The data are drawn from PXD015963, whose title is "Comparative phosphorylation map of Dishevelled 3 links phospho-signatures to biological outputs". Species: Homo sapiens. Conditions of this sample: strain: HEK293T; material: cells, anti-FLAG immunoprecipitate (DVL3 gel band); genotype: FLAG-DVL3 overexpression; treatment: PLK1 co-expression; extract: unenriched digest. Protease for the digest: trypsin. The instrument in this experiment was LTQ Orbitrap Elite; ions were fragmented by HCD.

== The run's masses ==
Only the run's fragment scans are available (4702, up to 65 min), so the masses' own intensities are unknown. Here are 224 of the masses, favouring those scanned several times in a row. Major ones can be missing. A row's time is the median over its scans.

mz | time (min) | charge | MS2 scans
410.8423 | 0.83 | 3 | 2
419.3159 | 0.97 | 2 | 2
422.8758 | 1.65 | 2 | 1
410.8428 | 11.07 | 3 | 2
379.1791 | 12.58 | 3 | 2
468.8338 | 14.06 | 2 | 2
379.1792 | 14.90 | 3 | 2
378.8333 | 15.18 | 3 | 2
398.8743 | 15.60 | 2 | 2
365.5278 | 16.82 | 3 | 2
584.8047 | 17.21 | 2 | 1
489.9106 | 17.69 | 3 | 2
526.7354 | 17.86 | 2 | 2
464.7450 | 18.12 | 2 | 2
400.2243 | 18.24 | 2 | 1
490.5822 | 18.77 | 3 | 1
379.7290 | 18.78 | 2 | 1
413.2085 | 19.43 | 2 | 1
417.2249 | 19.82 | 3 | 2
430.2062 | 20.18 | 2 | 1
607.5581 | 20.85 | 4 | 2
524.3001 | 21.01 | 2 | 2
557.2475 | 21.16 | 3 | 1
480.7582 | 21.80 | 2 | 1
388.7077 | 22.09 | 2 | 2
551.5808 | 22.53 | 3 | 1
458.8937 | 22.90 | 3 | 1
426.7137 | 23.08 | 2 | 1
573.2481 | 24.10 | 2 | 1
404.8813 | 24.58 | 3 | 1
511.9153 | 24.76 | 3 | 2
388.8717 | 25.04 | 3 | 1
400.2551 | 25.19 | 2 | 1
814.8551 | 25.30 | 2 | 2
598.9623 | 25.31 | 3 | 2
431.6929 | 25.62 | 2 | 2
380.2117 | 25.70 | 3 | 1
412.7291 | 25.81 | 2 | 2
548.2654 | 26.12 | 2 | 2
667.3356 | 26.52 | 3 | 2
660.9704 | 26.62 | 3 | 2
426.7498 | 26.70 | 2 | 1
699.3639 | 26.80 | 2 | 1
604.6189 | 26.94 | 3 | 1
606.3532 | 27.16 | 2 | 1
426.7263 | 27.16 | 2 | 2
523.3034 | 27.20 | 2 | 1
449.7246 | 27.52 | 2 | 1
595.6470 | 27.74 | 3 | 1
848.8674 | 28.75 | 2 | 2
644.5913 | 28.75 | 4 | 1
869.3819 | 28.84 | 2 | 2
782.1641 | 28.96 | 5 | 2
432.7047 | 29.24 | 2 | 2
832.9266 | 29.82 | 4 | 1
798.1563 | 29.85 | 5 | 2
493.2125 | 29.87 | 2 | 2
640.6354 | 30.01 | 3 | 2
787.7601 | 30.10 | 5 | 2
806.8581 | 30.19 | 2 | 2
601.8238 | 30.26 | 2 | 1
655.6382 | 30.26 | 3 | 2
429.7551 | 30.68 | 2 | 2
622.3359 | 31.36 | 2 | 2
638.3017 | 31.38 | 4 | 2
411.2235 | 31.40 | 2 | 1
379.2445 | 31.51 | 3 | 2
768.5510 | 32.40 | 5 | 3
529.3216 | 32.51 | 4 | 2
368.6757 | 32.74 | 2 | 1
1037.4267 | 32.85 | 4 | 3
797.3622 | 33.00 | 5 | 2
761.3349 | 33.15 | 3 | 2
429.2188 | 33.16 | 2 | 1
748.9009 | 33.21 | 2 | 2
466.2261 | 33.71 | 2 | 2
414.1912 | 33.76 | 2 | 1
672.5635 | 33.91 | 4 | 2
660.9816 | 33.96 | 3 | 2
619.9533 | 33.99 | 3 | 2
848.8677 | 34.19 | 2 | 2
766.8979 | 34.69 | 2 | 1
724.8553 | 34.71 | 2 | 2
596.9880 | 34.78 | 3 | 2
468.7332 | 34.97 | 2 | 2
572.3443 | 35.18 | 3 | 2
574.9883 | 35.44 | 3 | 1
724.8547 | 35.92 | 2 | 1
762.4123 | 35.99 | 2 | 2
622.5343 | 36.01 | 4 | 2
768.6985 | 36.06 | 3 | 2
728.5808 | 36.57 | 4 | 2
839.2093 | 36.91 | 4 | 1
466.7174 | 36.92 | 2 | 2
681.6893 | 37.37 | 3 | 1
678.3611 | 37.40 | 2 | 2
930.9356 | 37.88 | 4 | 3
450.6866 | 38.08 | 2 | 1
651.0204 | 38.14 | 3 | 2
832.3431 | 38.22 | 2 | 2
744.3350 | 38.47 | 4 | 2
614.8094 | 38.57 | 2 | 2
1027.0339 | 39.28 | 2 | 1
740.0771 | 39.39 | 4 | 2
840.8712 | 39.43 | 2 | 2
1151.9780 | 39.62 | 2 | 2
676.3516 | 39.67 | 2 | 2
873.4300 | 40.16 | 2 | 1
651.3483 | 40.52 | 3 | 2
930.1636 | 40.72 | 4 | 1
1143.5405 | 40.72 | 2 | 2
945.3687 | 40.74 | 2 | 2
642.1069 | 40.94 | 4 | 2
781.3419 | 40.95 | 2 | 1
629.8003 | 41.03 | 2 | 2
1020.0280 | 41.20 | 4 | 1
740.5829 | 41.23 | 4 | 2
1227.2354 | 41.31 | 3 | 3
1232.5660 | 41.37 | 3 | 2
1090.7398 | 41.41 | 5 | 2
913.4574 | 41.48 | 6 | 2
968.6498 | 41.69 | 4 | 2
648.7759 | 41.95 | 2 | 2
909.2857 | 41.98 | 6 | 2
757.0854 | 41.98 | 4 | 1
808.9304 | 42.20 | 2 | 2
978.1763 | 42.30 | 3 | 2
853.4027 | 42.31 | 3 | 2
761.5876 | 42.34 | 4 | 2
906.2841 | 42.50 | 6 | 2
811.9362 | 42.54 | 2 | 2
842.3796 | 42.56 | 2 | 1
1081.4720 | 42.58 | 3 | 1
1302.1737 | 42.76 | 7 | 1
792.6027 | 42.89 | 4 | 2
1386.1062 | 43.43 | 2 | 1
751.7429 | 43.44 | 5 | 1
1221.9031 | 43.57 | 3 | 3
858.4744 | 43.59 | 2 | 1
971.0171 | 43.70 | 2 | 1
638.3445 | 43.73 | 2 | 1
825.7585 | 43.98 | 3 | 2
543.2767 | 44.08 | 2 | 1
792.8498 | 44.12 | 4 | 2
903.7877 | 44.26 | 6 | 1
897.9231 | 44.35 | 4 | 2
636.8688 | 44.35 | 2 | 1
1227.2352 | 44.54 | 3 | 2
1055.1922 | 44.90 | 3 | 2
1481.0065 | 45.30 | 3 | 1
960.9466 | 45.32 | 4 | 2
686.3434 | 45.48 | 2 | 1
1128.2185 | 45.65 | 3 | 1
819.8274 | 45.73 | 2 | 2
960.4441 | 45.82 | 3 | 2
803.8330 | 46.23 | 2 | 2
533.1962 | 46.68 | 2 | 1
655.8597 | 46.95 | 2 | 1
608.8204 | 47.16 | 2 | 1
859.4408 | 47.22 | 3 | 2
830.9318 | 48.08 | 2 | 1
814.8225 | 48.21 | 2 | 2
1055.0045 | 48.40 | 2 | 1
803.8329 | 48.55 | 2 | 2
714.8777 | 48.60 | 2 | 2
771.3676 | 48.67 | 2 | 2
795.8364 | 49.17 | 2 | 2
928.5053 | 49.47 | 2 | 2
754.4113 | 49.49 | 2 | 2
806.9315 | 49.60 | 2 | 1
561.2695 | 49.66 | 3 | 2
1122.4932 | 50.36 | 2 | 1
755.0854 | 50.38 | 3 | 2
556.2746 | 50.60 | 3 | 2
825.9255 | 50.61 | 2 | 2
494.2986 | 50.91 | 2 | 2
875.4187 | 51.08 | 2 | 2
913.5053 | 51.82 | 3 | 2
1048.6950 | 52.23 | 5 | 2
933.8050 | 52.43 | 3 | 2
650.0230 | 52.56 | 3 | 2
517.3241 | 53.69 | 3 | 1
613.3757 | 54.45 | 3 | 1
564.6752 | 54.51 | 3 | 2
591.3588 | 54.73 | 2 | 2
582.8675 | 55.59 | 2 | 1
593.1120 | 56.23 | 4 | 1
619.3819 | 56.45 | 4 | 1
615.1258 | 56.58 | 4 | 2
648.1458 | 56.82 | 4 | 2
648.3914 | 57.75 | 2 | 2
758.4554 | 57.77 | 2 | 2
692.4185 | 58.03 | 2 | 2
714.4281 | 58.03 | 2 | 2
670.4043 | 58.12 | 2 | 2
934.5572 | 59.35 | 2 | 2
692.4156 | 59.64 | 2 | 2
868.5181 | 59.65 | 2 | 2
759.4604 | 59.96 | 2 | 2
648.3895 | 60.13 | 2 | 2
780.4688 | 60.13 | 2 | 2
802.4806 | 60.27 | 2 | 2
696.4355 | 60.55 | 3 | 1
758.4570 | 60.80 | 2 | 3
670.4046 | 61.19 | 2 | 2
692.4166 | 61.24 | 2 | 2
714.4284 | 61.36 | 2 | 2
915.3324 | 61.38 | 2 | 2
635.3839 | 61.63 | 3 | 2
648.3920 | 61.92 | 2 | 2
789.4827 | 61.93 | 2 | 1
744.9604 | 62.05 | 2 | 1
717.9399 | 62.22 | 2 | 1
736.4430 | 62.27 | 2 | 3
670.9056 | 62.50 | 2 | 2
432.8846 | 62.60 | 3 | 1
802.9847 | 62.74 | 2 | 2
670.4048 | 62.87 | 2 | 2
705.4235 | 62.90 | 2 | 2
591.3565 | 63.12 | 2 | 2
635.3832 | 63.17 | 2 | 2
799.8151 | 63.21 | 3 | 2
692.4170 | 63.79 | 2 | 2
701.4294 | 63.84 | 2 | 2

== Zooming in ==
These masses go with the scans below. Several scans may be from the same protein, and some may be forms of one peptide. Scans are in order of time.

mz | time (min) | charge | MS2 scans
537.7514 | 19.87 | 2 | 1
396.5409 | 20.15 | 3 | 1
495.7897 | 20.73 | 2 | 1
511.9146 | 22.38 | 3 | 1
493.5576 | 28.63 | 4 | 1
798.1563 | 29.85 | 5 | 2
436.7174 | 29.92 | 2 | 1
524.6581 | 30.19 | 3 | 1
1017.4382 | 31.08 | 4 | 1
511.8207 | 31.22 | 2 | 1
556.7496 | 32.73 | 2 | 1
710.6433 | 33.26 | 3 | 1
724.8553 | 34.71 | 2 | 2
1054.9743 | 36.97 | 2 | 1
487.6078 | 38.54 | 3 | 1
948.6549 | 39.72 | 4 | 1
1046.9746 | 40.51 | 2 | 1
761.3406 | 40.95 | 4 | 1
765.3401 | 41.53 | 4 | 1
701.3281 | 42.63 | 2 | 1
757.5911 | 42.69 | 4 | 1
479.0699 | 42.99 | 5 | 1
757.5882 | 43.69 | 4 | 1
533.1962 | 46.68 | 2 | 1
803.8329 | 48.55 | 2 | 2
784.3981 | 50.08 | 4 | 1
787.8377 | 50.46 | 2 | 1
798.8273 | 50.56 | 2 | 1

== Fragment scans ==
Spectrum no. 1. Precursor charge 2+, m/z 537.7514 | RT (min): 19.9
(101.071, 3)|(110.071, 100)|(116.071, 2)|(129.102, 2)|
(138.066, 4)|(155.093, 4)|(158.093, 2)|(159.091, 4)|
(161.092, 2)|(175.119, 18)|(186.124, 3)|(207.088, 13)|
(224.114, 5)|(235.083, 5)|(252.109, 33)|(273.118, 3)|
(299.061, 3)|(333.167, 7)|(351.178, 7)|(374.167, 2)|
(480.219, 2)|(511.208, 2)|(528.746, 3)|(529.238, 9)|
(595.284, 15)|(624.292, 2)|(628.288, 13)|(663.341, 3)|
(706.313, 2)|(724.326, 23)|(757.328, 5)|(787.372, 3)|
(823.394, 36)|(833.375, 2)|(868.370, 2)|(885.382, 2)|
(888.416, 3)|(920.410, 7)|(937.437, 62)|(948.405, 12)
Plausible peptides:
* HNVEGFTDR (confidence 99%)
From: Segment polarity protein dishevelled homolog DVL-3 (DVL3, Q92997)
Marked peaks: 175.119: y1, 595.284: y5, 724.326: y6, 823.394: y7, 937.437: y8, 252.109: b2, 351.178: b3, 480.219: b4, 158.093: y1-NH3, 273.118: y2-NH3, 374.167: y3-NH3, 706.313: y6-H2O, 920.410: y8-NH3, 235.083: b2-NH3, 333.167: b3-H2O, 224.114: a2, 528.746: precursor-H2O(2+), 529.238: precursor-NH3(2+), 110.071: immonium H

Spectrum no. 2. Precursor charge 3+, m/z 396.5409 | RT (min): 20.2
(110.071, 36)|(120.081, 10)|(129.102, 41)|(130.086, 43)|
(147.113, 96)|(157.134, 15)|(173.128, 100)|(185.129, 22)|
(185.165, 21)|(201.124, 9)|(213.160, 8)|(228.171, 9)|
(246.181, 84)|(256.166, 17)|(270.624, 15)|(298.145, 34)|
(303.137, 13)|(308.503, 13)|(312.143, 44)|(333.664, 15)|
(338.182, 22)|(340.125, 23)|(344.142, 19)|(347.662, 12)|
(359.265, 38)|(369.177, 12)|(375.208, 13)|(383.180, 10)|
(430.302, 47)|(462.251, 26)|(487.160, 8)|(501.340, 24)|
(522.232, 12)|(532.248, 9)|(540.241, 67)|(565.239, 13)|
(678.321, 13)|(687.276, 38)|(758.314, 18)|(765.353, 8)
Plausible peptides:
* SIHSDM(ox)AAIVK (confidence 99%)
From: Segment polarity protein dishevelled homolog DVL-3 (DVL3, Q92997)
Marked peaks: 147.113: y1, 246.181: y2, 359.265: y3, 430.302: y4, 501.340: y5, 201.124: b2, 338.182: b3, 540.241: b5, 270.624: b5(2+), 687.276: b6, 344.142: b6(2+), 758.314: b7, 129.102: y1-H2O, 130.086: y1-NH3, 228.171: y2-H2O, 522.232: b5-H2O, 765.353: b8-CH4SO, 173.128: a2, 375.208: precursor-CH4SO(3+), 157.134: int(AI-CO), 185.129: int(AI), 185.165: int(IV-CO), 213.160: int(IV), 256.166: int(AAI), 340.125: int(HSD), 487.160: int(HSDM(ox)), 110.071: immonium H

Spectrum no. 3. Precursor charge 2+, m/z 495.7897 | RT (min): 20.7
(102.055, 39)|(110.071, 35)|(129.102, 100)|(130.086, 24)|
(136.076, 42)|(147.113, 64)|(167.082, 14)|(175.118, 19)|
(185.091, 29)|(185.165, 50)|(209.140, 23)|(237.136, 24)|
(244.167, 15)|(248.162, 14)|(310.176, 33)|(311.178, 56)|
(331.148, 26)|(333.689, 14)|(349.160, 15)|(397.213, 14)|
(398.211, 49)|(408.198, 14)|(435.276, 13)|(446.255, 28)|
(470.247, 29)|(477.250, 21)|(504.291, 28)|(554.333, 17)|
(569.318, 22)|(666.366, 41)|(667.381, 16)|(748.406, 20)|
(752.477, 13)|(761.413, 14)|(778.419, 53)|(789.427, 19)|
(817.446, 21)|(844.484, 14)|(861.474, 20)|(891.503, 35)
Plausible peptides:
* VLQRPSYK (confidence 99%)
From: Segment polarity protein dishevelled homolog DVL-3 (DVL3, Q92997)
Marked peaks: 147.113: y1, 310.176: y2, 778.419: y6, 891.503: y7, 446.255: y7(2+), 129.102: y1-H2O, 130.086: y1-NH3, 185.165: a2, 136.076: immonium Y

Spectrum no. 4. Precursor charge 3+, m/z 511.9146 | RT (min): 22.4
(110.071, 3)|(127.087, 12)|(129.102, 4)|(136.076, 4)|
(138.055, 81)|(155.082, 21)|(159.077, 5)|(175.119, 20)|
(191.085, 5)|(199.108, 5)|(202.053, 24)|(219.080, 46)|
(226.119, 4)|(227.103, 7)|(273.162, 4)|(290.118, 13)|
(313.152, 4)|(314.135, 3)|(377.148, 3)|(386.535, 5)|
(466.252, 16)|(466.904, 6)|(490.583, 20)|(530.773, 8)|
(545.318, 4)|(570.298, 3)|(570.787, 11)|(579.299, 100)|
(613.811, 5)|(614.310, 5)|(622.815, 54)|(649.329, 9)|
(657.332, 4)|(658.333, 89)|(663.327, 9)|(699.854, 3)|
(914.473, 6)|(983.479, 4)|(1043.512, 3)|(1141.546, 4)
Plausible peptides:
* AM(ox)ASPESGLEVRDR (confidence 99%)
From: Segment polarity protein dishevelled homolog DVL-3 (DVL3, Q92997)
Marked peaks: 175.119: y1, 545.318: y4, 273.162: y4(2+), 466.252: y8(2+), 530.773: y9(2+), 579.299: y10(2+), 622.815: y11(2+), 658.333: y12(2+), 219.080: b2, 290.118: b3, 377.148: b4, 657.332: y5-NH3, 914.473: y8-NH3, 1043.512: y9-NH3, 570.298: y10-H2O(2+), 570.787: y10-NH3(2+), 613.811: y11-H2O(2+), 649.329: y12-H2O(2+), 155.082: b2-CH4SO, 226.119: b3-CH4SO, 313.152: b4-CH4SO, 191.085: a2, 490.583: precursor-CH4SO(3+), 159.077: int(AS), 199.108: int(PE-CO), 227.103: int(PE), 314.135: int(SPE), 614.310: y11-H2O(2+) 13C

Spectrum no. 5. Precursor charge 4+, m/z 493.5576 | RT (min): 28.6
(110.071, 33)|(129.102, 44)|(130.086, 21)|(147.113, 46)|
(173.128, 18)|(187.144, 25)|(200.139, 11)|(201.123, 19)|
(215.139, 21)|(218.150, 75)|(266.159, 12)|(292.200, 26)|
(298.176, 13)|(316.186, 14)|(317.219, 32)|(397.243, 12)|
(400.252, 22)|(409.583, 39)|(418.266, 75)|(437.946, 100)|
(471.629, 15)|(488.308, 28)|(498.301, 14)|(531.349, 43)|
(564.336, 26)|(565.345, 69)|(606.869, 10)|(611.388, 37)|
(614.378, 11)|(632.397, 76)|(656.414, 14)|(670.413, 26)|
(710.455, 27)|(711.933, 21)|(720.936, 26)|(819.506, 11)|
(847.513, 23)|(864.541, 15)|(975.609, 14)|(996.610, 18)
Plausible peptides:
* VLREIVHKPGPITLTVAK (confidence 99%)
From: Segment polarity protein dishevelled homolog DVL-3 (DVL3, Q92997)
Marked peaks: 147.113: y1, 218.150: y2, 317.219: y3, 418.266: y4, 531.349: y5, 632.397: y6, 996.610: y10, 498.301: b4, 611.388: b5, 710.455: b6, 847.513: b7, 975.609: b8, 488.308: b8(2+), 565.345: b10(2+), 409.583: b11(3+), 670.413: b12(2+), 720.936: b13(2+), 129.102: y1-H2O, 130.086: y1-NH3, 200.139: y2-H2O, 201.123: y2-NH3, 400.252: y4-H2O, 711.933: b13-H2O(2+), 187.144: int(IT-CO), 215.139: int(IT), 266.159: int(HK), 298.176: int(TLT-H2O), 316.186: int(TLT), 110.071: immonium H

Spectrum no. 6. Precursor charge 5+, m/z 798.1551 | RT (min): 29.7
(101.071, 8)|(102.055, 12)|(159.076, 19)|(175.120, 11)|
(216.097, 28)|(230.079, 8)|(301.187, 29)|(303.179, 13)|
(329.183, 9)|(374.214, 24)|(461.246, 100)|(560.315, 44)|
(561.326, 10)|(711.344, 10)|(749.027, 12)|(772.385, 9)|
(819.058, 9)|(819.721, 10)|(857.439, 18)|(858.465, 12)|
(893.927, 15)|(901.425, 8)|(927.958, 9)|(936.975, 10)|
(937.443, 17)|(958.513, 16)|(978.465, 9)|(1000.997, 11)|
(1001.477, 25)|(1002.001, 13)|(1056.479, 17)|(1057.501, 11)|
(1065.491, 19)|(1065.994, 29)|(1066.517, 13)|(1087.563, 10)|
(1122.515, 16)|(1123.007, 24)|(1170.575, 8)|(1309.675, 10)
Plausible peptides:
* TGGIGDSRPPSFHPHAGGGSQENLDNDTETDS(ph)LVSAQR (confidence 70%)
* TGGIGDSRPPSFHPHAGGGSQENLDNDTET(ph)DSLVSAQR (confidence 20%)
From: Segment polarity protein dishevelled homolog DVL-3 (DVL3, Q92997)
Marked peaks for the leading candidate: 175.120: y1, 303.179: y2, 374.214: y3, 461.246: y4, 560.315: y5, 1056.479: y9, 159.076: b2, 216.097: b3, 329.183: b4, 772.385: b15(2+), 1065.491: b22(2+), 1122.515: b23(2+), 857.439: y8-H3PO4, 958.513: y9-H3PO4, 301.187: a4, 230.079: int(DN), 101.071: immonium Q, 102.055: immonium E, 1065.994: b22(2+) 13C, 1123.007: b23(2+) 13C

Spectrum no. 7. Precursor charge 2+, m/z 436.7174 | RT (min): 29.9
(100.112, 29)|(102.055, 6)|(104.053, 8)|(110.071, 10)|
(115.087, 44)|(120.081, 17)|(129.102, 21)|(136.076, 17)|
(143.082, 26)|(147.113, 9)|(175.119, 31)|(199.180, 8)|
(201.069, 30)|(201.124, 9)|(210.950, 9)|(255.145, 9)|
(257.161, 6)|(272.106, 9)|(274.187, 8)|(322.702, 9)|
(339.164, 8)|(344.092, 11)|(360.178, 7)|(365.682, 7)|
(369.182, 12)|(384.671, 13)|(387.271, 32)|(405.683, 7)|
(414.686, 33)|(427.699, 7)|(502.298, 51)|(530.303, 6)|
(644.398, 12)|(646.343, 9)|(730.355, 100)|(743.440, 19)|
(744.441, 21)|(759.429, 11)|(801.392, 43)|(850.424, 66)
Plausible peptides:
* AAC[+125.0477]DLVR (confidence 90%)
From: Exportin-2 (CSE1L, P55060)
Marked peaks: 175.119: y1, 274.187: y2, 387.271: y3, 502.298: y4, 730.355: y5, 365.682: y5(2+), 801.392: y6, 143.082: b2, 257.161: y2-NH3, 115.087: a2, 344.092: int(C[+125.0477]D)

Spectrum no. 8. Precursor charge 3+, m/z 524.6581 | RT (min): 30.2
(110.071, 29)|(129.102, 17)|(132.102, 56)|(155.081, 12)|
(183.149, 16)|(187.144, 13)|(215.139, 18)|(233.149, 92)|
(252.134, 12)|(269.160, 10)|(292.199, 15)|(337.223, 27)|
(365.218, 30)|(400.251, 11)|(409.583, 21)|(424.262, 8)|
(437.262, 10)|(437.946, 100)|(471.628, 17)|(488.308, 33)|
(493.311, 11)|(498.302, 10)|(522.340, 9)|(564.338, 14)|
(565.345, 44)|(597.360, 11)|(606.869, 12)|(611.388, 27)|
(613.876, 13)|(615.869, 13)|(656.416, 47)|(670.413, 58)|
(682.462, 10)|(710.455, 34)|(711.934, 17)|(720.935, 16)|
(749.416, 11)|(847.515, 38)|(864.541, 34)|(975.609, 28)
Compared with scan 5, this peptide measures about 399.25 Da lighter. Recurring here: scan 5's b5, b6, b7, b8, b8(2+), b10(2+), b12(2+) and b13(2+). Shifted by that mass: scan 5's y5 to 132.102 (y1 here), y6 to 233.149 (y2 here), y10 to 597.360 (y6 here).
Plausible peptides:
* VLREIVHKPGPITL (confidence 99%)
From: Segment polarity protein dishevelled homolog DVL-3 (DVL3, Q92997)
Marked peaks: 132.102: y1, 233.149: y2, 597.360: y6, 498.302: b4, 611.388: b5, 710.455: b6, 847.515: b7, 424.262: b7(2+), 975.609: b8, 488.308: b8(2+), 565.345: b10(2+), 613.876: b11(2+), 670.413: b12(2+), 720.935: b13(2+), 215.139: y2-H2O, 711.934: b13-H2O(2+), 682.462: a6, 155.081: int(PG), 252.134: int(PGP), 365.218: int(PGPI), 110.071: immonium H

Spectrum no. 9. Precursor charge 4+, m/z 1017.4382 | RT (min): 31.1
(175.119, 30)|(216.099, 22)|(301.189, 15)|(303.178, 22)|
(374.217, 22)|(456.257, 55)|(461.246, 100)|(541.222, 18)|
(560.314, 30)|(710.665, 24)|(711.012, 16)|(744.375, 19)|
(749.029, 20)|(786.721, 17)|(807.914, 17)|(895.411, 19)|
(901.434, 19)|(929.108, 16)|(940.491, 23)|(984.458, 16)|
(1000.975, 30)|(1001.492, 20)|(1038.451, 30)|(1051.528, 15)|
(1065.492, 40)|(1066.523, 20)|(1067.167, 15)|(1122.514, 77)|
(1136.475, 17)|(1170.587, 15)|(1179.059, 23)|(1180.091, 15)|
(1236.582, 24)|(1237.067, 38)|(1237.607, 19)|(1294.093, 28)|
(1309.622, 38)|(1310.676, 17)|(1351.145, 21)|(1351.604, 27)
Plausible peptides:
* TGGIGDSRPPSFHPHAGGGSQENLDNDTET(ph)DS(ph)LVSAQR (confidence 60%)
* TGGIGDSRPPSFHPHAGGGSQENLDNDT(ph)ETDS(ph)LVSAQR (confidence 20%)
* TGGIGDSRPPSFHPHAGGGSQENLDNDT(ph)ET(ph)DSLVSAQR (confidence 10%)
From: Segment polarity protein dishevelled homolog DVL-3 (DVL3, Q92997)
Marked peaks for the leading candidate: 175.119: y1, 303.178: y2, 374.217: y3, 461.246: y4, 560.314: y5, 216.099: b3, 744.375: b8, 1309.622: b13, 1000.975: b21(2+), 1065.492: b22(2+), 710.665: b22(3+), 1122.514: b23(2+), 1179.059: b24(2+), 1236.582: b25(2+), 1038.451: y9-H3PO4

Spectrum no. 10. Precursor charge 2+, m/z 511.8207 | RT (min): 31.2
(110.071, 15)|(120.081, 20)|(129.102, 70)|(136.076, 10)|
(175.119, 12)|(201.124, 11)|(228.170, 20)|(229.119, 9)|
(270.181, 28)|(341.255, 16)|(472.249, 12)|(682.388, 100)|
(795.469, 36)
Plausible peptides:
* VKLPLPAER (confidence 99%)
From: Segment polarity protein dishevelled homolog DVL-3 (DVL3, Q92997)
Marked peaks: 175.119: y1, 472.249: y4, 682.388: y6, 795.469: y7, 228.170: b2, 341.255: b3

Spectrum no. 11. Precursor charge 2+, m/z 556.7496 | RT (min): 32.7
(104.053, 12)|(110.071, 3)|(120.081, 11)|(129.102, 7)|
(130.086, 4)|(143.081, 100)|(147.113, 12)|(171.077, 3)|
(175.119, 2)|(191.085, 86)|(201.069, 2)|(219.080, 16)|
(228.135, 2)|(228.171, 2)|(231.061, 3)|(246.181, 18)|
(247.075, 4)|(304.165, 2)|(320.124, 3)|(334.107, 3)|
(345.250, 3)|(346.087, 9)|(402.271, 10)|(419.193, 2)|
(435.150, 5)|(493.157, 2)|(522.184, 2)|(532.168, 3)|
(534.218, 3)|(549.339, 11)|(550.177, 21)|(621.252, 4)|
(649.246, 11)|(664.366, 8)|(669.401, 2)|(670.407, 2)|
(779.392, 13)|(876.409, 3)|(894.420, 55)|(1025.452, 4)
Plausible peptides:
* SMDDDFGVVK (confidence 99%)
From: Segment polarity protein dishevelled homolog DVL-3 (DVL3, Q92997)
Marked peaks: 147.113: y1, 246.181: y2, 345.250: y3, 402.271: y4, 549.339: y5, 664.366: y6, 779.392: y7, 894.420: y8, 1025.452: y9, 219.080: b2, 334.107: b3, 129.102: y1-H2O, 130.086: y1-NH3, 228.171: y2-H2O, 876.409: y8-H2O, 201.069: b2-H2O, 191.085: a2, 231.061: int(DD), 247.075: int(MD), 304.165: int(FGV), 320.124: int(DFG), 346.087: int(DDD), 419.193: int(DFGV), 435.150: int(DDFG), 493.157: int(DDDF), 104.053: immonium M, 120.081: immonium F

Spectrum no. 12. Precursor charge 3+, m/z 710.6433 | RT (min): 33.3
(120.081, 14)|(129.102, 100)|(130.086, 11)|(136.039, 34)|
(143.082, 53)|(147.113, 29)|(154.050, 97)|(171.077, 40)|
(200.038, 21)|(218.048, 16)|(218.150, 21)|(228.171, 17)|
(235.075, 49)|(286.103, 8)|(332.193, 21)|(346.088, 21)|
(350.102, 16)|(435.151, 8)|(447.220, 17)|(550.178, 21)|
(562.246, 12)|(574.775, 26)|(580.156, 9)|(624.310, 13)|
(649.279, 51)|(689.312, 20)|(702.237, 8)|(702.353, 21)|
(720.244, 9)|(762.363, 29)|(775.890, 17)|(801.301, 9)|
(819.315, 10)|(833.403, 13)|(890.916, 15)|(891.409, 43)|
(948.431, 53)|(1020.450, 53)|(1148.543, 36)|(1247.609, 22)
Plausible peptides:
* SM(ox)DDDFGVVKEEISDDNAK (confidence 99%)
From: Segment polarity protein dishevelled homolog DVL-3 (DVL3, Q92997)
Marked peaks: 147.113: y1, 218.150: y2, 332.193: y3, 447.220: y4, 562.246: y5, 649.279: y6, 762.363: y7, 891.409: y8, 1020.450: y9, 1148.543: y10, 574.775: y10(2+), 1247.609: y11, 624.310: y11(2+), 702.353: y13(2+), 775.890: y14(2+), 833.403: y15(2+), 890.916: y16(2+), 948.431: y17(2+), 235.075: b2, 350.102: b3, 580.156: b5, 129.102: y1-H2O, 130.086: y1-NH3, 171.077: b2-CH4SO, 286.103: b3-CH4SO, 720.244: b7-CH4SO, 819.315: b8-CH4SO, 689.312: precursor-CH4SO(3+), 228.171: int(VK), 346.088: int(DDD), 435.151: int(DDFG), 120.081: immonium F

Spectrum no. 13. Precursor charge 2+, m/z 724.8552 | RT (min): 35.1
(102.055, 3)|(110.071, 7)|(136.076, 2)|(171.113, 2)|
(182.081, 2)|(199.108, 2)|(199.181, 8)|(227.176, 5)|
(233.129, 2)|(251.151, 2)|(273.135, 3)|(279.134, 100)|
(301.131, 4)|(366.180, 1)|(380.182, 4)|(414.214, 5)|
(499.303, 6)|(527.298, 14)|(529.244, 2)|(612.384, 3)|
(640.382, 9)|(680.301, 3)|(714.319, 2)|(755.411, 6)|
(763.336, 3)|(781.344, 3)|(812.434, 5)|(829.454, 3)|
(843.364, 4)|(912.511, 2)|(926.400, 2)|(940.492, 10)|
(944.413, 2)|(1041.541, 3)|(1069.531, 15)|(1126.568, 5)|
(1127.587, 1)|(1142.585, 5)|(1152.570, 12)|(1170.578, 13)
Plausible peptides:
* IIYHLDGQETPY (confidence 99%)
From: Segment polarity protein dishevelled homolog DVL-3 (DVL3, Q92997)
Marked peaks: 182.081: y1, 279.134: y2, 380.182: y3, 227.176: b2, 527.298: b4, 640.382: b5, 755.411: b6, 812.434: b7, 940.492: b8, 1069.531: b9, 1170.578: b10, 1152.570: b10-H2O, 199.181: a2, 499.303: a4, 612.384: a5, 1041.541: a9, 1142.585: a10, 171.113: int(TP-CO), 199.108: int(TP), 251.151: int(HL), 273.135: int(YH-CO), 301.131: int(YH), 366.180: int(HLD), 414.214: int(IYH), 529.244: int(YHLD), 102.055: immonium E, 110.071: immonium H, 136.076: immonium Y

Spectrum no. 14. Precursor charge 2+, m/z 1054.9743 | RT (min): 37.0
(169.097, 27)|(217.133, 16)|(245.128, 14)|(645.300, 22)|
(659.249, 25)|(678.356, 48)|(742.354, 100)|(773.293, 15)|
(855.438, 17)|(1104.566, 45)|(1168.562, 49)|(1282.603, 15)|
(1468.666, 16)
Plausible peptides:
* PAPFC[+125.0477]ADNPSELPPPM[+15.9949]ER (confidence 85%)
From: Segment polarity protein dishevelled homolog DVL-3 (DVL3, Q92997)
Marked peaks: 645.300: y5, 742.354: y6, 855.438: y7, 1168.562: y10, 1282.603: y11, 1468.666: y13, 169.097: b2, 678.356: y6-CH4SO, 1104.566: y10-CH4SO, 217.133: int(PF-CO), 245.128: int(PF), 659.249: int(PFC[+125.0477]AD), 773.293: int(PFC[+125.0477]ADN)

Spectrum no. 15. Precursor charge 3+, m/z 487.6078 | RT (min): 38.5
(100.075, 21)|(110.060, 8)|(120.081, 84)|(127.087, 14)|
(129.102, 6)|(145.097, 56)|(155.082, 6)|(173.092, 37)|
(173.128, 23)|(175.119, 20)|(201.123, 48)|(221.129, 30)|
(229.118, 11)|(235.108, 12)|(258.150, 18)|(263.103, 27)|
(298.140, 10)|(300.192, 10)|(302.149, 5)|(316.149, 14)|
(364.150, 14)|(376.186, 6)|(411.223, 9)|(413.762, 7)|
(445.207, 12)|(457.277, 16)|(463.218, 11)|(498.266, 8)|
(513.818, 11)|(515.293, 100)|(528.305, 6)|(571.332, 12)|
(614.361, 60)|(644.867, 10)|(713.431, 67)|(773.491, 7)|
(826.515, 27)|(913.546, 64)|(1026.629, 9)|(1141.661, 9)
Plausible peptides:
* ATFDISLVVPKDR (confidence 99%)
From: Puromycin-sensitive aminopeptidase (NPEPPS, P55786) (or a close relative)
Marked peaks: 175.119: y1, 515.293: y4, 258.150: y4(2+), 614.361: y5, 713.431: y6, 826.515: y7, 413.762: y7(2+), 913.546: y8, 457.277: y8(2+), 1026.629: y9, 513.818: y9(2+), 1141.661: y10, 571.332: y10(2+), 644.867: y11(2+), 173.092: b2, 498.266: y4-NH3, 155.082: b2-H2O, 302.149: b3-H2O, 145.097: a2, 173.128: int(IS-CO), 201.123: int(IS), 229.118: int(DI), 235.108: int(FD-CO), 263.103: int(FD), 298.140: int(DIS-H2O), 300.192: int(SLV), 316.149: int(DIS), 364.150: int(TFD), 376.186: int(FDI), 463.218: int(FDIS), 120.081: immonium F

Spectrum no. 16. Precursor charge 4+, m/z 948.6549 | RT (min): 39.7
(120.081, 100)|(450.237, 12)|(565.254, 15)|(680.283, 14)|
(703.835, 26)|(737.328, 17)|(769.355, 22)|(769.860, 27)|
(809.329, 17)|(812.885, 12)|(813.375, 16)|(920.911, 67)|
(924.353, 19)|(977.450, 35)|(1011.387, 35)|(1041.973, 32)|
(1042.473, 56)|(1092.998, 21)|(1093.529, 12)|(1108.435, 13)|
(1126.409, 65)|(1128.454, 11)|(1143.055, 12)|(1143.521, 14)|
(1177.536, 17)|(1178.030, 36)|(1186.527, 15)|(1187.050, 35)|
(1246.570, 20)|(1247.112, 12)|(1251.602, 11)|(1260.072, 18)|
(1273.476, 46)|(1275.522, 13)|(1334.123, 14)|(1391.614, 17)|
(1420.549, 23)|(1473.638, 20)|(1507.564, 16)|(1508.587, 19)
Plausible peptides:
* RREPGGYDSSSTLMSSELETTSFFDSDEDDSTSR (confidence 90%)
From: Segment polarity protein dishevelled homolog DVL-3 (DVL3, Q92997)
Marked peaks: 565.254: y5, 680.283: y6, 809.329: y7, 924.353: y8, 1011.387: y9, 1126.409: y10, 1273.476: y11, 1420.549: y12, 1507.564: y13, 703.835: b13(2+), 769.355: b14(2+), 920.911: b17(2+), 977.450: b18(2+), 1041.973: b19(2+), 1186.527: b22(2+), 1260.072: b23(2+), 1177.536: b22-H2O(2+), 1178.030: b22-NH3(2+), 120.081: immonium F, 769.860: b14(2+) 13C, 1042.473: b19(2+) 13C

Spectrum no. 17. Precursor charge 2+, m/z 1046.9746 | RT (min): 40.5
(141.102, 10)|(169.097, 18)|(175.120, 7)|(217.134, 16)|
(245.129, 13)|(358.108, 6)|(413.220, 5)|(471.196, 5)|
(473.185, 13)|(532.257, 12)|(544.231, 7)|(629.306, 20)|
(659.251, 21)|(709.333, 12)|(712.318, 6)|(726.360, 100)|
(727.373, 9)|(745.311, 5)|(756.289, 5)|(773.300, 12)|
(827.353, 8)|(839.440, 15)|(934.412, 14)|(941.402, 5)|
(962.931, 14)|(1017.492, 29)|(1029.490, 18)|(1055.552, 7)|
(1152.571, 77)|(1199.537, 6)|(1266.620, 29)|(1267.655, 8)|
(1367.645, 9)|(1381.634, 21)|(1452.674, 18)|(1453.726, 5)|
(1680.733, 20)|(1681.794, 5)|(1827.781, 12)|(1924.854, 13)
Against scan 14, the neutral mass is about 16.00 Da lighter. Shared peaks include that scan's b2. Moved by the same mass: that scan's y5 to 629.306, y6 to 726.360, y7 to 839.440, y10 to 1152.571, y11 to 1266.620.
Plausible peptides:
* PAPFC[+125.0477]ADNPSELPPPMER (confidence 90%)
From: Segment polarity protein dishevelled homolog DVL-3 (DVL3, Q92997)
Marked peaks: 175.120: y1, 532.257: y4, 629.306: y5, 726.360: y6, 839.440: y7, 1152.571: y10, 1266.620: y11, 1381.634: y12, 1452.674: y13, 1680.733: y14, 1827.781: y15, 1924.854: y16, 962.931: y16(2+), 169.097: b2, 413.220: b4, 712.318: b6, 827.353: b7, 709.333: y6-NH3, 141.102: a2, 217.134: int(PF-CO), 245.129: int(PF), 473.185: int(PFC[+125.0477]), 659.251: int(PFC[+125.0477]AD)

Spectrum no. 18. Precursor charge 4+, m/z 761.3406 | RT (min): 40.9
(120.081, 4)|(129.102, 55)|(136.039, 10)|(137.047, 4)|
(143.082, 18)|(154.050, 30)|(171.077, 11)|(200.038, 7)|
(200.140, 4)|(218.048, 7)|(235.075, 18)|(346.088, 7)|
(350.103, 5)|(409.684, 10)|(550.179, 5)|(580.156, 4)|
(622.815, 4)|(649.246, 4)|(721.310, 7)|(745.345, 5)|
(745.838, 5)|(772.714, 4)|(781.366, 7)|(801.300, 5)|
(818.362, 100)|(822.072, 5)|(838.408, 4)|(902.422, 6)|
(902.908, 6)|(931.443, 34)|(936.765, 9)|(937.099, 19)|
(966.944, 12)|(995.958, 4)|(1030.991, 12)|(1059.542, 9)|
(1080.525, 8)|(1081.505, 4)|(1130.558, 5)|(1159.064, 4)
Against scan 12, this peptide measures about 912.43 Da heavier. Recurring here: scan 12's b2, b3 and b5. Moved by the same mass, divided by the ion's charge: scan 12's y1 to 1059.542 (y8 here), y10(2+) to 1030.991 (y17(2+) here), y11(2+) to 1080.525 (y18(2+) here).
Plausible peptides:
* SM[+15.9949]DDDFGVVKEEISDDNAKLPC[+125.0477]FNGR (confidence 90%)
From: Segment polarity protein dishevelled homolog DVL-3 (DVL3, Q92997)
Marked peaks: 721.310: y5, 818.362: y6, 409.684: y6(2+), 931.443: y7, 1059.542: y8, 622.815: y10(2+), 902.422: y15(2+), 966.944: y16(2+), 1030.991: y17(2+), 1080.525: y18(2+), 772.714: y20(3+), 936.765: y24(3+), 235.075: b2, 350.103: b3, 580.156: b5, 171.077: b2-CH4SO, 745.345: precursor-CH4SO(4+), 200.140: int(AK), 346.088: int(DDD), 120.081: immonium F, 937.099: y24(3+) 13C

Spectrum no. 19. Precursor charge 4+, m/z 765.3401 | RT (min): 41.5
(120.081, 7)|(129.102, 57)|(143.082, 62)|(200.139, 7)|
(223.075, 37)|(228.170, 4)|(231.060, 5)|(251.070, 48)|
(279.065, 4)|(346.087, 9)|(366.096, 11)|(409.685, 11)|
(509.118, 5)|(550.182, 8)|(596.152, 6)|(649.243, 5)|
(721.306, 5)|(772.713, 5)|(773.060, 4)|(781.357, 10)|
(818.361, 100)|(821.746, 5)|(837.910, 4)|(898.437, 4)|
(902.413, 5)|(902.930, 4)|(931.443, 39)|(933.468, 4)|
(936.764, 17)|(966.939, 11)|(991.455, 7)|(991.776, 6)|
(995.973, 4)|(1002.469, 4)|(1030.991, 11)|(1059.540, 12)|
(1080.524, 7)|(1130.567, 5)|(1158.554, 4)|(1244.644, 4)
Plausible peptides:
* SM[+31.9898]DDDFGVVKEEISDDNAKLPC[+125.0477]FNGR (confidence 40%)
From: Segment polarity protein dishevelled homolog DVL-3 (DVL3, Q92997), if the peptide is right
Marked peaks: 721.306: y5, 818.361: y6, 409.685: y6(2+), 931.443: y7, 1059.540: y8, 1130.567: y9, 781.357: y13(2+), 837.910: y14(2+), 902.413: y15(2+), 966.939: y16(2+), 1030.991: y17(2+), 1080.524: y18(2+), 1158.554: y20(2+), 772.713: y20(3+), 821.746: y21(3+), 936.764: y24(3+), 251.070: b2, 366.096: b3, 596.152: b5, 223.075: a2, 200.139: int(AK), 228.170: int(VK), 231.060: int(DD), 279.065: int(M[+31.9898]D), 346.087: int(DDD), 509.118: int(M[+31.9898]DDD), 120.081: immonium F

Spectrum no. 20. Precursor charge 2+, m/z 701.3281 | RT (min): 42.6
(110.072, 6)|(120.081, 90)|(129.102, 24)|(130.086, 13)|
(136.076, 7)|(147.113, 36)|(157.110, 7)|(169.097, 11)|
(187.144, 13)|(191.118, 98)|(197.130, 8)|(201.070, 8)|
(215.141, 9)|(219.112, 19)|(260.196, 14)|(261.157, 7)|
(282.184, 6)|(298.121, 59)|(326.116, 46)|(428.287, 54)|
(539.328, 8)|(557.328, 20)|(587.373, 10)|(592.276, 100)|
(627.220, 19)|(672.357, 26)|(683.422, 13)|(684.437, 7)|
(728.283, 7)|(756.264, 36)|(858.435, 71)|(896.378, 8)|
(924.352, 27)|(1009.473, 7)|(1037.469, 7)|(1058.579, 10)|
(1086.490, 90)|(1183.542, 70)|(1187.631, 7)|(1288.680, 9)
Plausible peptides:
* AFPC[+125.0477]WDEPAIK (confidence 90%)
From: Puromycin-sensitive aminopeptidase (NPEPPS, P55786)
Marked peaks: 147.113: y1, 260.196: y2, 428.287: y4, 557.328: y5, 672.357: y6, 858.435: y7, 1086.490: y8, 1183.542: y9, 592.276: y9(2+), 219.112: b2, 129.102: y1-H2O, 130.086: y1-NH3, 191.118: a2, 169.097: int(PA), 298.121: int(PC[+125.0477]-CO), 326.116: int(PC[+125.0477]), 627.220: int(PC[+125.0477]WD), 756.264: int(PC[+125.0477]WDE), 120.081: immonium F

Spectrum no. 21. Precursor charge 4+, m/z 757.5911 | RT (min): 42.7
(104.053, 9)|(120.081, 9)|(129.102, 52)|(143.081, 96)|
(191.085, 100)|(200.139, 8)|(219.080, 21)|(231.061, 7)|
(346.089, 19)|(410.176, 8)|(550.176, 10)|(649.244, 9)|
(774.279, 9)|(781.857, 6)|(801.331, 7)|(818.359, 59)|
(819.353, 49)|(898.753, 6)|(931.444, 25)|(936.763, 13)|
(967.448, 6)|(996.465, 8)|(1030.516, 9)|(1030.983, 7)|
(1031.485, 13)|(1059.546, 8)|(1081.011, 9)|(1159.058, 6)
Relative to scan 18, this peptide measures about 15.00 Da lighter. The peaks in common include that scan's y6, y7 and y8.
Plausible peptides:
* SMDDDFGVVKEEISDDN[+0.9840]AKLPC[+125.0477]FNGR (confidence 75%)
From: Segment polarity protein dishevelled homolog DVL-3 (DVL3, Q92997), if the peptide is right
Marked peaks: 818.359: y6, 931.444: y7, 1059.546: y8, 781.857: y13(2+), 967.448: y16(2+), 1031.485: y17(2+), 1081.011: y18(2+), 1159.058: y20(2+), 898.753: y23(3+), 219.080: b2, 801.331: y6-NH3, 191.085: a2, 200.139: int(AK), 231.061: int(DD), 346.089: int(DDD), 104.053: immonium M, 120.081: immonium F

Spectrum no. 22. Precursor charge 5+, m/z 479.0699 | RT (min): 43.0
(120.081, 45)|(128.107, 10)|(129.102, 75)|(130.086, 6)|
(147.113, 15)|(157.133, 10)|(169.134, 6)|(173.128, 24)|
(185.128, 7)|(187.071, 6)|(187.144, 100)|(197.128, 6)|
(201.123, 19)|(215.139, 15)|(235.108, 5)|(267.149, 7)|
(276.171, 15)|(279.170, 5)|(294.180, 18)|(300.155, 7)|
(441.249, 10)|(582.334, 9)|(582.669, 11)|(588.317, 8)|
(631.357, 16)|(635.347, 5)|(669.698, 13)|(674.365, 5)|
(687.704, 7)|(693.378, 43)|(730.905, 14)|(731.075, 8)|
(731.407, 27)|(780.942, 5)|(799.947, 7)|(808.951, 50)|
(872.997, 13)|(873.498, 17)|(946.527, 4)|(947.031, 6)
Plausible peptides:
* VTLADFKGVLQRPSYKFFFK (confidence 99%)
From: Segment polarity protein dishevelled homolog DVL-3 (DVL3, Q92997)
Marked peaks: 147.113: y1, 294.180: y2, 441.249: y3, 588.317: y4, 674.365: y10(2+), 730.905: y11(2+), 808.951: y13(2+), 872.997: y14(2+), 582.334: y14(3+), 946.527: y15(2+), 631.357: y15(3+), 669.698: y16(3+), 693.378: y17(3+), 731.075: y18(3+), 201.123: b2, 129.102: y1-H2O, 130.086: y1-NH3, 276.171: y2-H2O, 799.947: y13-H2O(2+), 173.128: a2, 157.133: int(LA-CO), 185.128: int(LA), 187.071: int(AD), 187.144: int(TL-CO), 197.128: int(TL-H2O), 215.139: int(TL), 300.155: int(LAD), 120.081: immonium F, 582.669: y14(3+) 13C, 873.498: y14(2+) 13C, 947.031: y15(2+) 13C

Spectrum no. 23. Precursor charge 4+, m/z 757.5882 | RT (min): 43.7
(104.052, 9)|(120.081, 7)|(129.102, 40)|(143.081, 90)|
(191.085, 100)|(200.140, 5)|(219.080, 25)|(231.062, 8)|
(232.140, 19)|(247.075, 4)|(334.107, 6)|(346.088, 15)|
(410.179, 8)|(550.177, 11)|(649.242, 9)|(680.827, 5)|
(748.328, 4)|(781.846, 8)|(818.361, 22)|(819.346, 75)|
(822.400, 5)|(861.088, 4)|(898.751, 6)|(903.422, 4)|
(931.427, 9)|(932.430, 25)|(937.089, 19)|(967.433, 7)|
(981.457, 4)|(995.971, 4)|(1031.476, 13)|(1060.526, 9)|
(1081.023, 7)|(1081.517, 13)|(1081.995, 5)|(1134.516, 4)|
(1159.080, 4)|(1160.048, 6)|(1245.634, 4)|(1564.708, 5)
Plausible peptides:
* SMDDDFGVVKEEISDDNAKLPC[+125.0477]FN[+0.9840]GR (confidence 90%)
From: Segment polarity protein dishevelled homolog DVL-3 (DVL3, Q92997)
Marked peaks: 232.140: y2, 819.346: y6, 410.179: y6(2+), 932.430: y7, 1060.526: y8, 781.846: y13(2+), 967.433: y16(2+), 1031.476: y17(2+), 1081.023: y18(2+), 898.751: y23(3+), 937.089: y24(3+), 219.080: b2, 334.107: b3, 191.085: a2, 200.140: int(AK), 231.062: int(DD), 247.075: int(MD), 346.088: int(DDD), 104.052: immonium M, 120.081: immonium F, 1081.517: y18(2+) 13C

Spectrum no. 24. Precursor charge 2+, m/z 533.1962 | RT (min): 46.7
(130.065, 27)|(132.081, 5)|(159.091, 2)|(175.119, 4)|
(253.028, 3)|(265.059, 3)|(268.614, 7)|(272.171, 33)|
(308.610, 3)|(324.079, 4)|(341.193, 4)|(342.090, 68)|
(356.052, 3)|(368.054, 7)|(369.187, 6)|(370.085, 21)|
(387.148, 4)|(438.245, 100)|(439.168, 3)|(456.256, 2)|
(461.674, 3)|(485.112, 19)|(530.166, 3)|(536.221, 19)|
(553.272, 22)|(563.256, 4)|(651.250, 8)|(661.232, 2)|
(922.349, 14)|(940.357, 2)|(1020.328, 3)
Plausible peptides:
* C[+125.0477]WDPS[+79.9663]PR (confidence 90%)
From: Segment polarity protein dishevelled homolog DVL-3 (DVL3, Q92997)
Marked peaks: 175.119: y1, 272.171: y2, 439.168: y3, 536.221: y4, 268.614: y4(2+), 651.250: y5, 530.166: b3, 341.193: y3-H3PO4, 438.245: y4-H3PO4, 553.272: y5-H3PO4, 387.148: a2, 265.059: int(PS[+79.9663]), 159.091: immonium W

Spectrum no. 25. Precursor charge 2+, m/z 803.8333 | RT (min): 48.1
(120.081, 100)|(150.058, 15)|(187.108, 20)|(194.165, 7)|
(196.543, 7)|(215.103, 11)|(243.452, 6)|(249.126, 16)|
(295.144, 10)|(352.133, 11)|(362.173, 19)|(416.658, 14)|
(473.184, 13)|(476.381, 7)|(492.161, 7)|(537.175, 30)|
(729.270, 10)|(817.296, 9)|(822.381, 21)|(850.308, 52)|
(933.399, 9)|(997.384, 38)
Plausible peptides:
* M(ox)AM(ox)GNPSEFFVDVM (confidence 90%)
From: Segment polarity protein dishevelled homolog DVL-3 (DVL3, Q92997) (or a close relative)
Marked peaks: 150.058: y1, 249.126: y2, 537.175: b5, 850.308: b8, 997.384: b9, 473.184: b5-CH4SO, 187.108: int(VD-CO), 215.103: int(VD), 295.144: int(FF), 362.173: int(FVD), 120.081: immonium F

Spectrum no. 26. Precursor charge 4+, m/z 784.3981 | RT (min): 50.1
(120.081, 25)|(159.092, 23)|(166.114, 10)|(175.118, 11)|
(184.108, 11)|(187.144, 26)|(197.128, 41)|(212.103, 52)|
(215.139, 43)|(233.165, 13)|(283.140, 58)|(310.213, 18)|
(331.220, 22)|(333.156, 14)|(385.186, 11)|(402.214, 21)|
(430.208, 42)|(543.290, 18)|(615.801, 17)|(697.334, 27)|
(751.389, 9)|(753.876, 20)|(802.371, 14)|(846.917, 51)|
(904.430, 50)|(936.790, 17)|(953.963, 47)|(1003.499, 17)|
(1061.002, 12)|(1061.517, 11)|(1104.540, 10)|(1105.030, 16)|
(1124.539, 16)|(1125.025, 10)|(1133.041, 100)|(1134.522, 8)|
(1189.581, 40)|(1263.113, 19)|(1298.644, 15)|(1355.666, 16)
Plausible peptides:
* ITIPNAFIGSDVVDWLYHNVEGFTDRR (confidence 99%)
From: Segment polarity protein dishevelled homolog DVL-3 (DVL3, Q92997)
Marked peaks: 175.118: y1, 331.220: y2, 166.114: y2(2+), 751.389: y6, 615.801: y10(2+), 697.334: y11(2+), 753.876: y12(2+), 846.917: y13(2+), 904.430: y14(2+), 953.963: y15(2+), 1003.499: y16(2+), 1061.002: y17(2+), 1104.540: y18(2+), 1133.041: y19(2+), 1189.581: y20(2+), 1263.113: y21(2+), 1298.644: y22(2+), 1355.666: y23(2+), 215.139: b2, 1124.539: y19-NH3(2+), 197.128: b2-H2O, 310.213: b3-H2O, 187.144: a2, 184.108: int(PN-CO), 212.103: int(PN), 283.140: int(PNA), 333.156: int(NAF), 430.208: int(PNAF), 543.290: int(PNAFI), 120.081: immonium F, 159.092: immonium W

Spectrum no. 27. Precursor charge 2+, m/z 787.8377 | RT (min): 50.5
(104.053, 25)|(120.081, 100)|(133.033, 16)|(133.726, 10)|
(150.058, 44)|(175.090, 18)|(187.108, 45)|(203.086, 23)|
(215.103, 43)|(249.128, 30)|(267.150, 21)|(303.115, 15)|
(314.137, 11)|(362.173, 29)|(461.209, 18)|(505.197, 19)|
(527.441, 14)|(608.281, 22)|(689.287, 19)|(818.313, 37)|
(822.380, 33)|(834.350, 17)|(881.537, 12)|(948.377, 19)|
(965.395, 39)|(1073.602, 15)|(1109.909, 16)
Relative to scan 25, this peptide measures about 31.99 Da lighter. Shared peaks include that scan's y1 and y2. Moved by the same mass: that scan's b5 to 505.197, b8 to 818.313, b9 to 965.395.
Plausible peptides:
* MAMGNPSEFFVDVM (confidence 99%)
From: Segment polarity protein dishevelled homolog DVL-3 (DVL3, Q92997) (or a close relative)
Marked peaks: 150.058: y1, 249.128: y2, 203.086: b2, 505.197: b5, 689.287: b7, 818.313: b8, 965.395: b9, 948.377: b9-NH3, 175.090: a2, 187.108: int(VD-CO), 215.103: int(VD), 303.115: int(MGN), 314.137: int(PSE), 362.173: int(FVD), 461.209: int(PSEF), 104.053: immonium M, 120.081: immonium F

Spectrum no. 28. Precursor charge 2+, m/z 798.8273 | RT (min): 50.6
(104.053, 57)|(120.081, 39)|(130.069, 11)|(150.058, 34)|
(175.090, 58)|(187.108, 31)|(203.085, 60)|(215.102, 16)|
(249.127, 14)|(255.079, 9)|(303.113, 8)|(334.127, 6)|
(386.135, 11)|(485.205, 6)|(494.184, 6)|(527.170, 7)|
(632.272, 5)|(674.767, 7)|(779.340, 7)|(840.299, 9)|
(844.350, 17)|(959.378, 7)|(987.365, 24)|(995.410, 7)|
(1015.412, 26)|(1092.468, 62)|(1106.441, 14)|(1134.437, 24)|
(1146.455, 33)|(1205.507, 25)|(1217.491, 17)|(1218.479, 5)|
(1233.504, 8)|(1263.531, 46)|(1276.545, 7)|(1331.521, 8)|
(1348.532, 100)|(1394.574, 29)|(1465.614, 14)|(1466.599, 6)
Relative to scan 27, this peptide measures about 21.98 Da heavier. The peaks in common include scan 27's b2, y1 and y2.
Plausible peptides:
* MAMGNPSEFFVDVM with a sodium ion in place of a proton (+21.982 Da) (unlocalised) (confidence 90%)
From: Segment polarity protein dishevelled homolog DVL-3 (DVL3, Q92997) (or a close relative)
Marked peaks: 150.058: y1, 249.127: y2, 386.135: y3, 485.205: y4, 632.272: y5, 779.340: y6, 995.410: y8, 1092.468: y9, 1263.531: y11, 1394.574: y12, 1465.614: y13, 203.085: b2, 334.127: b3, 1348.532: b12, 175.090: a2, 303.113: int(MGN), 104.053: immonium M, 120.081: immonium F

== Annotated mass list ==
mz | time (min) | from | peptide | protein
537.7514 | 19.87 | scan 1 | HNVEGFTDR | DVL3
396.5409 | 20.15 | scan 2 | SIHSDM(ox)AAIVK | DVL3
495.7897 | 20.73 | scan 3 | VLQRPSYK | DVL3
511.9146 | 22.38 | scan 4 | AM(ox)ASPESGLEVRDR | DVL3
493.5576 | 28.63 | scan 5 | VLREIVHKPGPITLTVAK | DVL3
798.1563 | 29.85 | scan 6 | TGGIGDSRPPSFHPHAGGGSQENLDNDTETDS(ph)LVSAQR (site uncertain) | DVL3
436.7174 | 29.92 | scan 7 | AAC[+125.0477]DLVR | CSE1L
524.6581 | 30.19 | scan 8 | VLREIVHKPGPITL | DVL3
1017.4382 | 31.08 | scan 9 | TGGIGDSRPPSFHPHAGGGSQENLDNDTET(ph)DS(ph)LVSAQR (site uncertain) | DVL3
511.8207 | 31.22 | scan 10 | VKLPLPAER | DVL3
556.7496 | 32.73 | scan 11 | SMDDDFGVVK | DVL3
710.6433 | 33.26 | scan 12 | SM(ox)DDDFGVVKEEISDDNAK | DVL3
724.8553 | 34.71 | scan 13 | IIYHLDGQETPY | DVL3
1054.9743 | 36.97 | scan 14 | PAPFC[+125.0477]ADNPSELPPPM[+15.9949]ER | DVL3
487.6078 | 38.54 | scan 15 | ATFDISLVVPKDR | NPEPPS (or a close relative)
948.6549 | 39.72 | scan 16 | RREPGGYDSSSTLMSSELETTSFFDSDEDDSTSR | DVL3
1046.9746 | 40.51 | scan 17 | PAPFC[+125.0477]ADNPSELPPPMER | DVL3
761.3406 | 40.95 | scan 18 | SM[+15.9949]DDDFGVVKEEISDDNAKLPC[+125.0477]FNGR | DVL3
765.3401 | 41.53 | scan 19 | SM[+31.9898]DDDFGVVKEEISDDNAKLPC[+125.0477]FNGR (only a guess) | DVL3, if the peptide is right
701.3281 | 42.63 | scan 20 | AFPC[+125.0477]WDEPAIK | NPEPPS
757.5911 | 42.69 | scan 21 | SMDDDFGVVKEEISDDN[+0.9840]AKLPC[+125.0477]FNGR (uncertain) | DVL3, if the peptide is right
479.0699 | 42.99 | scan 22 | VTLADFKGVLQRPSYKFFFK | DVL3
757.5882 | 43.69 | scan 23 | SMDDDFGVVKEEISDDNAKLPC[+125.0477]FN[+0.9840]GR | DVL3
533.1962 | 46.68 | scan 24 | C[+125.0477]WDPS[+79.9663]PR | DVL3
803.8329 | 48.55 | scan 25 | M(ox)AM(ox)GNPSEFFVDVM | DVL3 (or a close relative)
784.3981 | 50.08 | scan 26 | ITIPNAFIGSDVVDWLYHNVEGFTDRR | DVL3
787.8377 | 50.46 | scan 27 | MAMGNPSEFFVDVM | DVL3 (or a close relative)
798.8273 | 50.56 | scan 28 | MAMGNPSEFFVDVM, carrying a sodium ion in place of a proton (+21.982 Da) at an undetermined site | DVL3 (or a close relative)

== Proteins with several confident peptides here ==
- Scans 1, 2, 3, 4, 5, 6, 8, 9, 10, 11, 12, 13, 14, 16, 17, 18, 22, 23, 24, 25, 26, 27 and 28: 18 peptides of Segment polarity protein dishevelled homolog DVL-3 (DVL3, Q92997). These scans cover residues 6-17, 19-73, 88-143, 167-200, 318-342, 407-431, 436-462 and 703-716 of its 716 residues. 1 of the peptides could also come from a close relative. Scans 19 and 21 may belong here too.
- Scans 15 and 20: 2 peptides of Puromycin-sensitive aminopeptidase (NPEPPS, P55786). These scans cover residues 187-210 of its 919 residues. 1 of the peptides could also come from a close relative.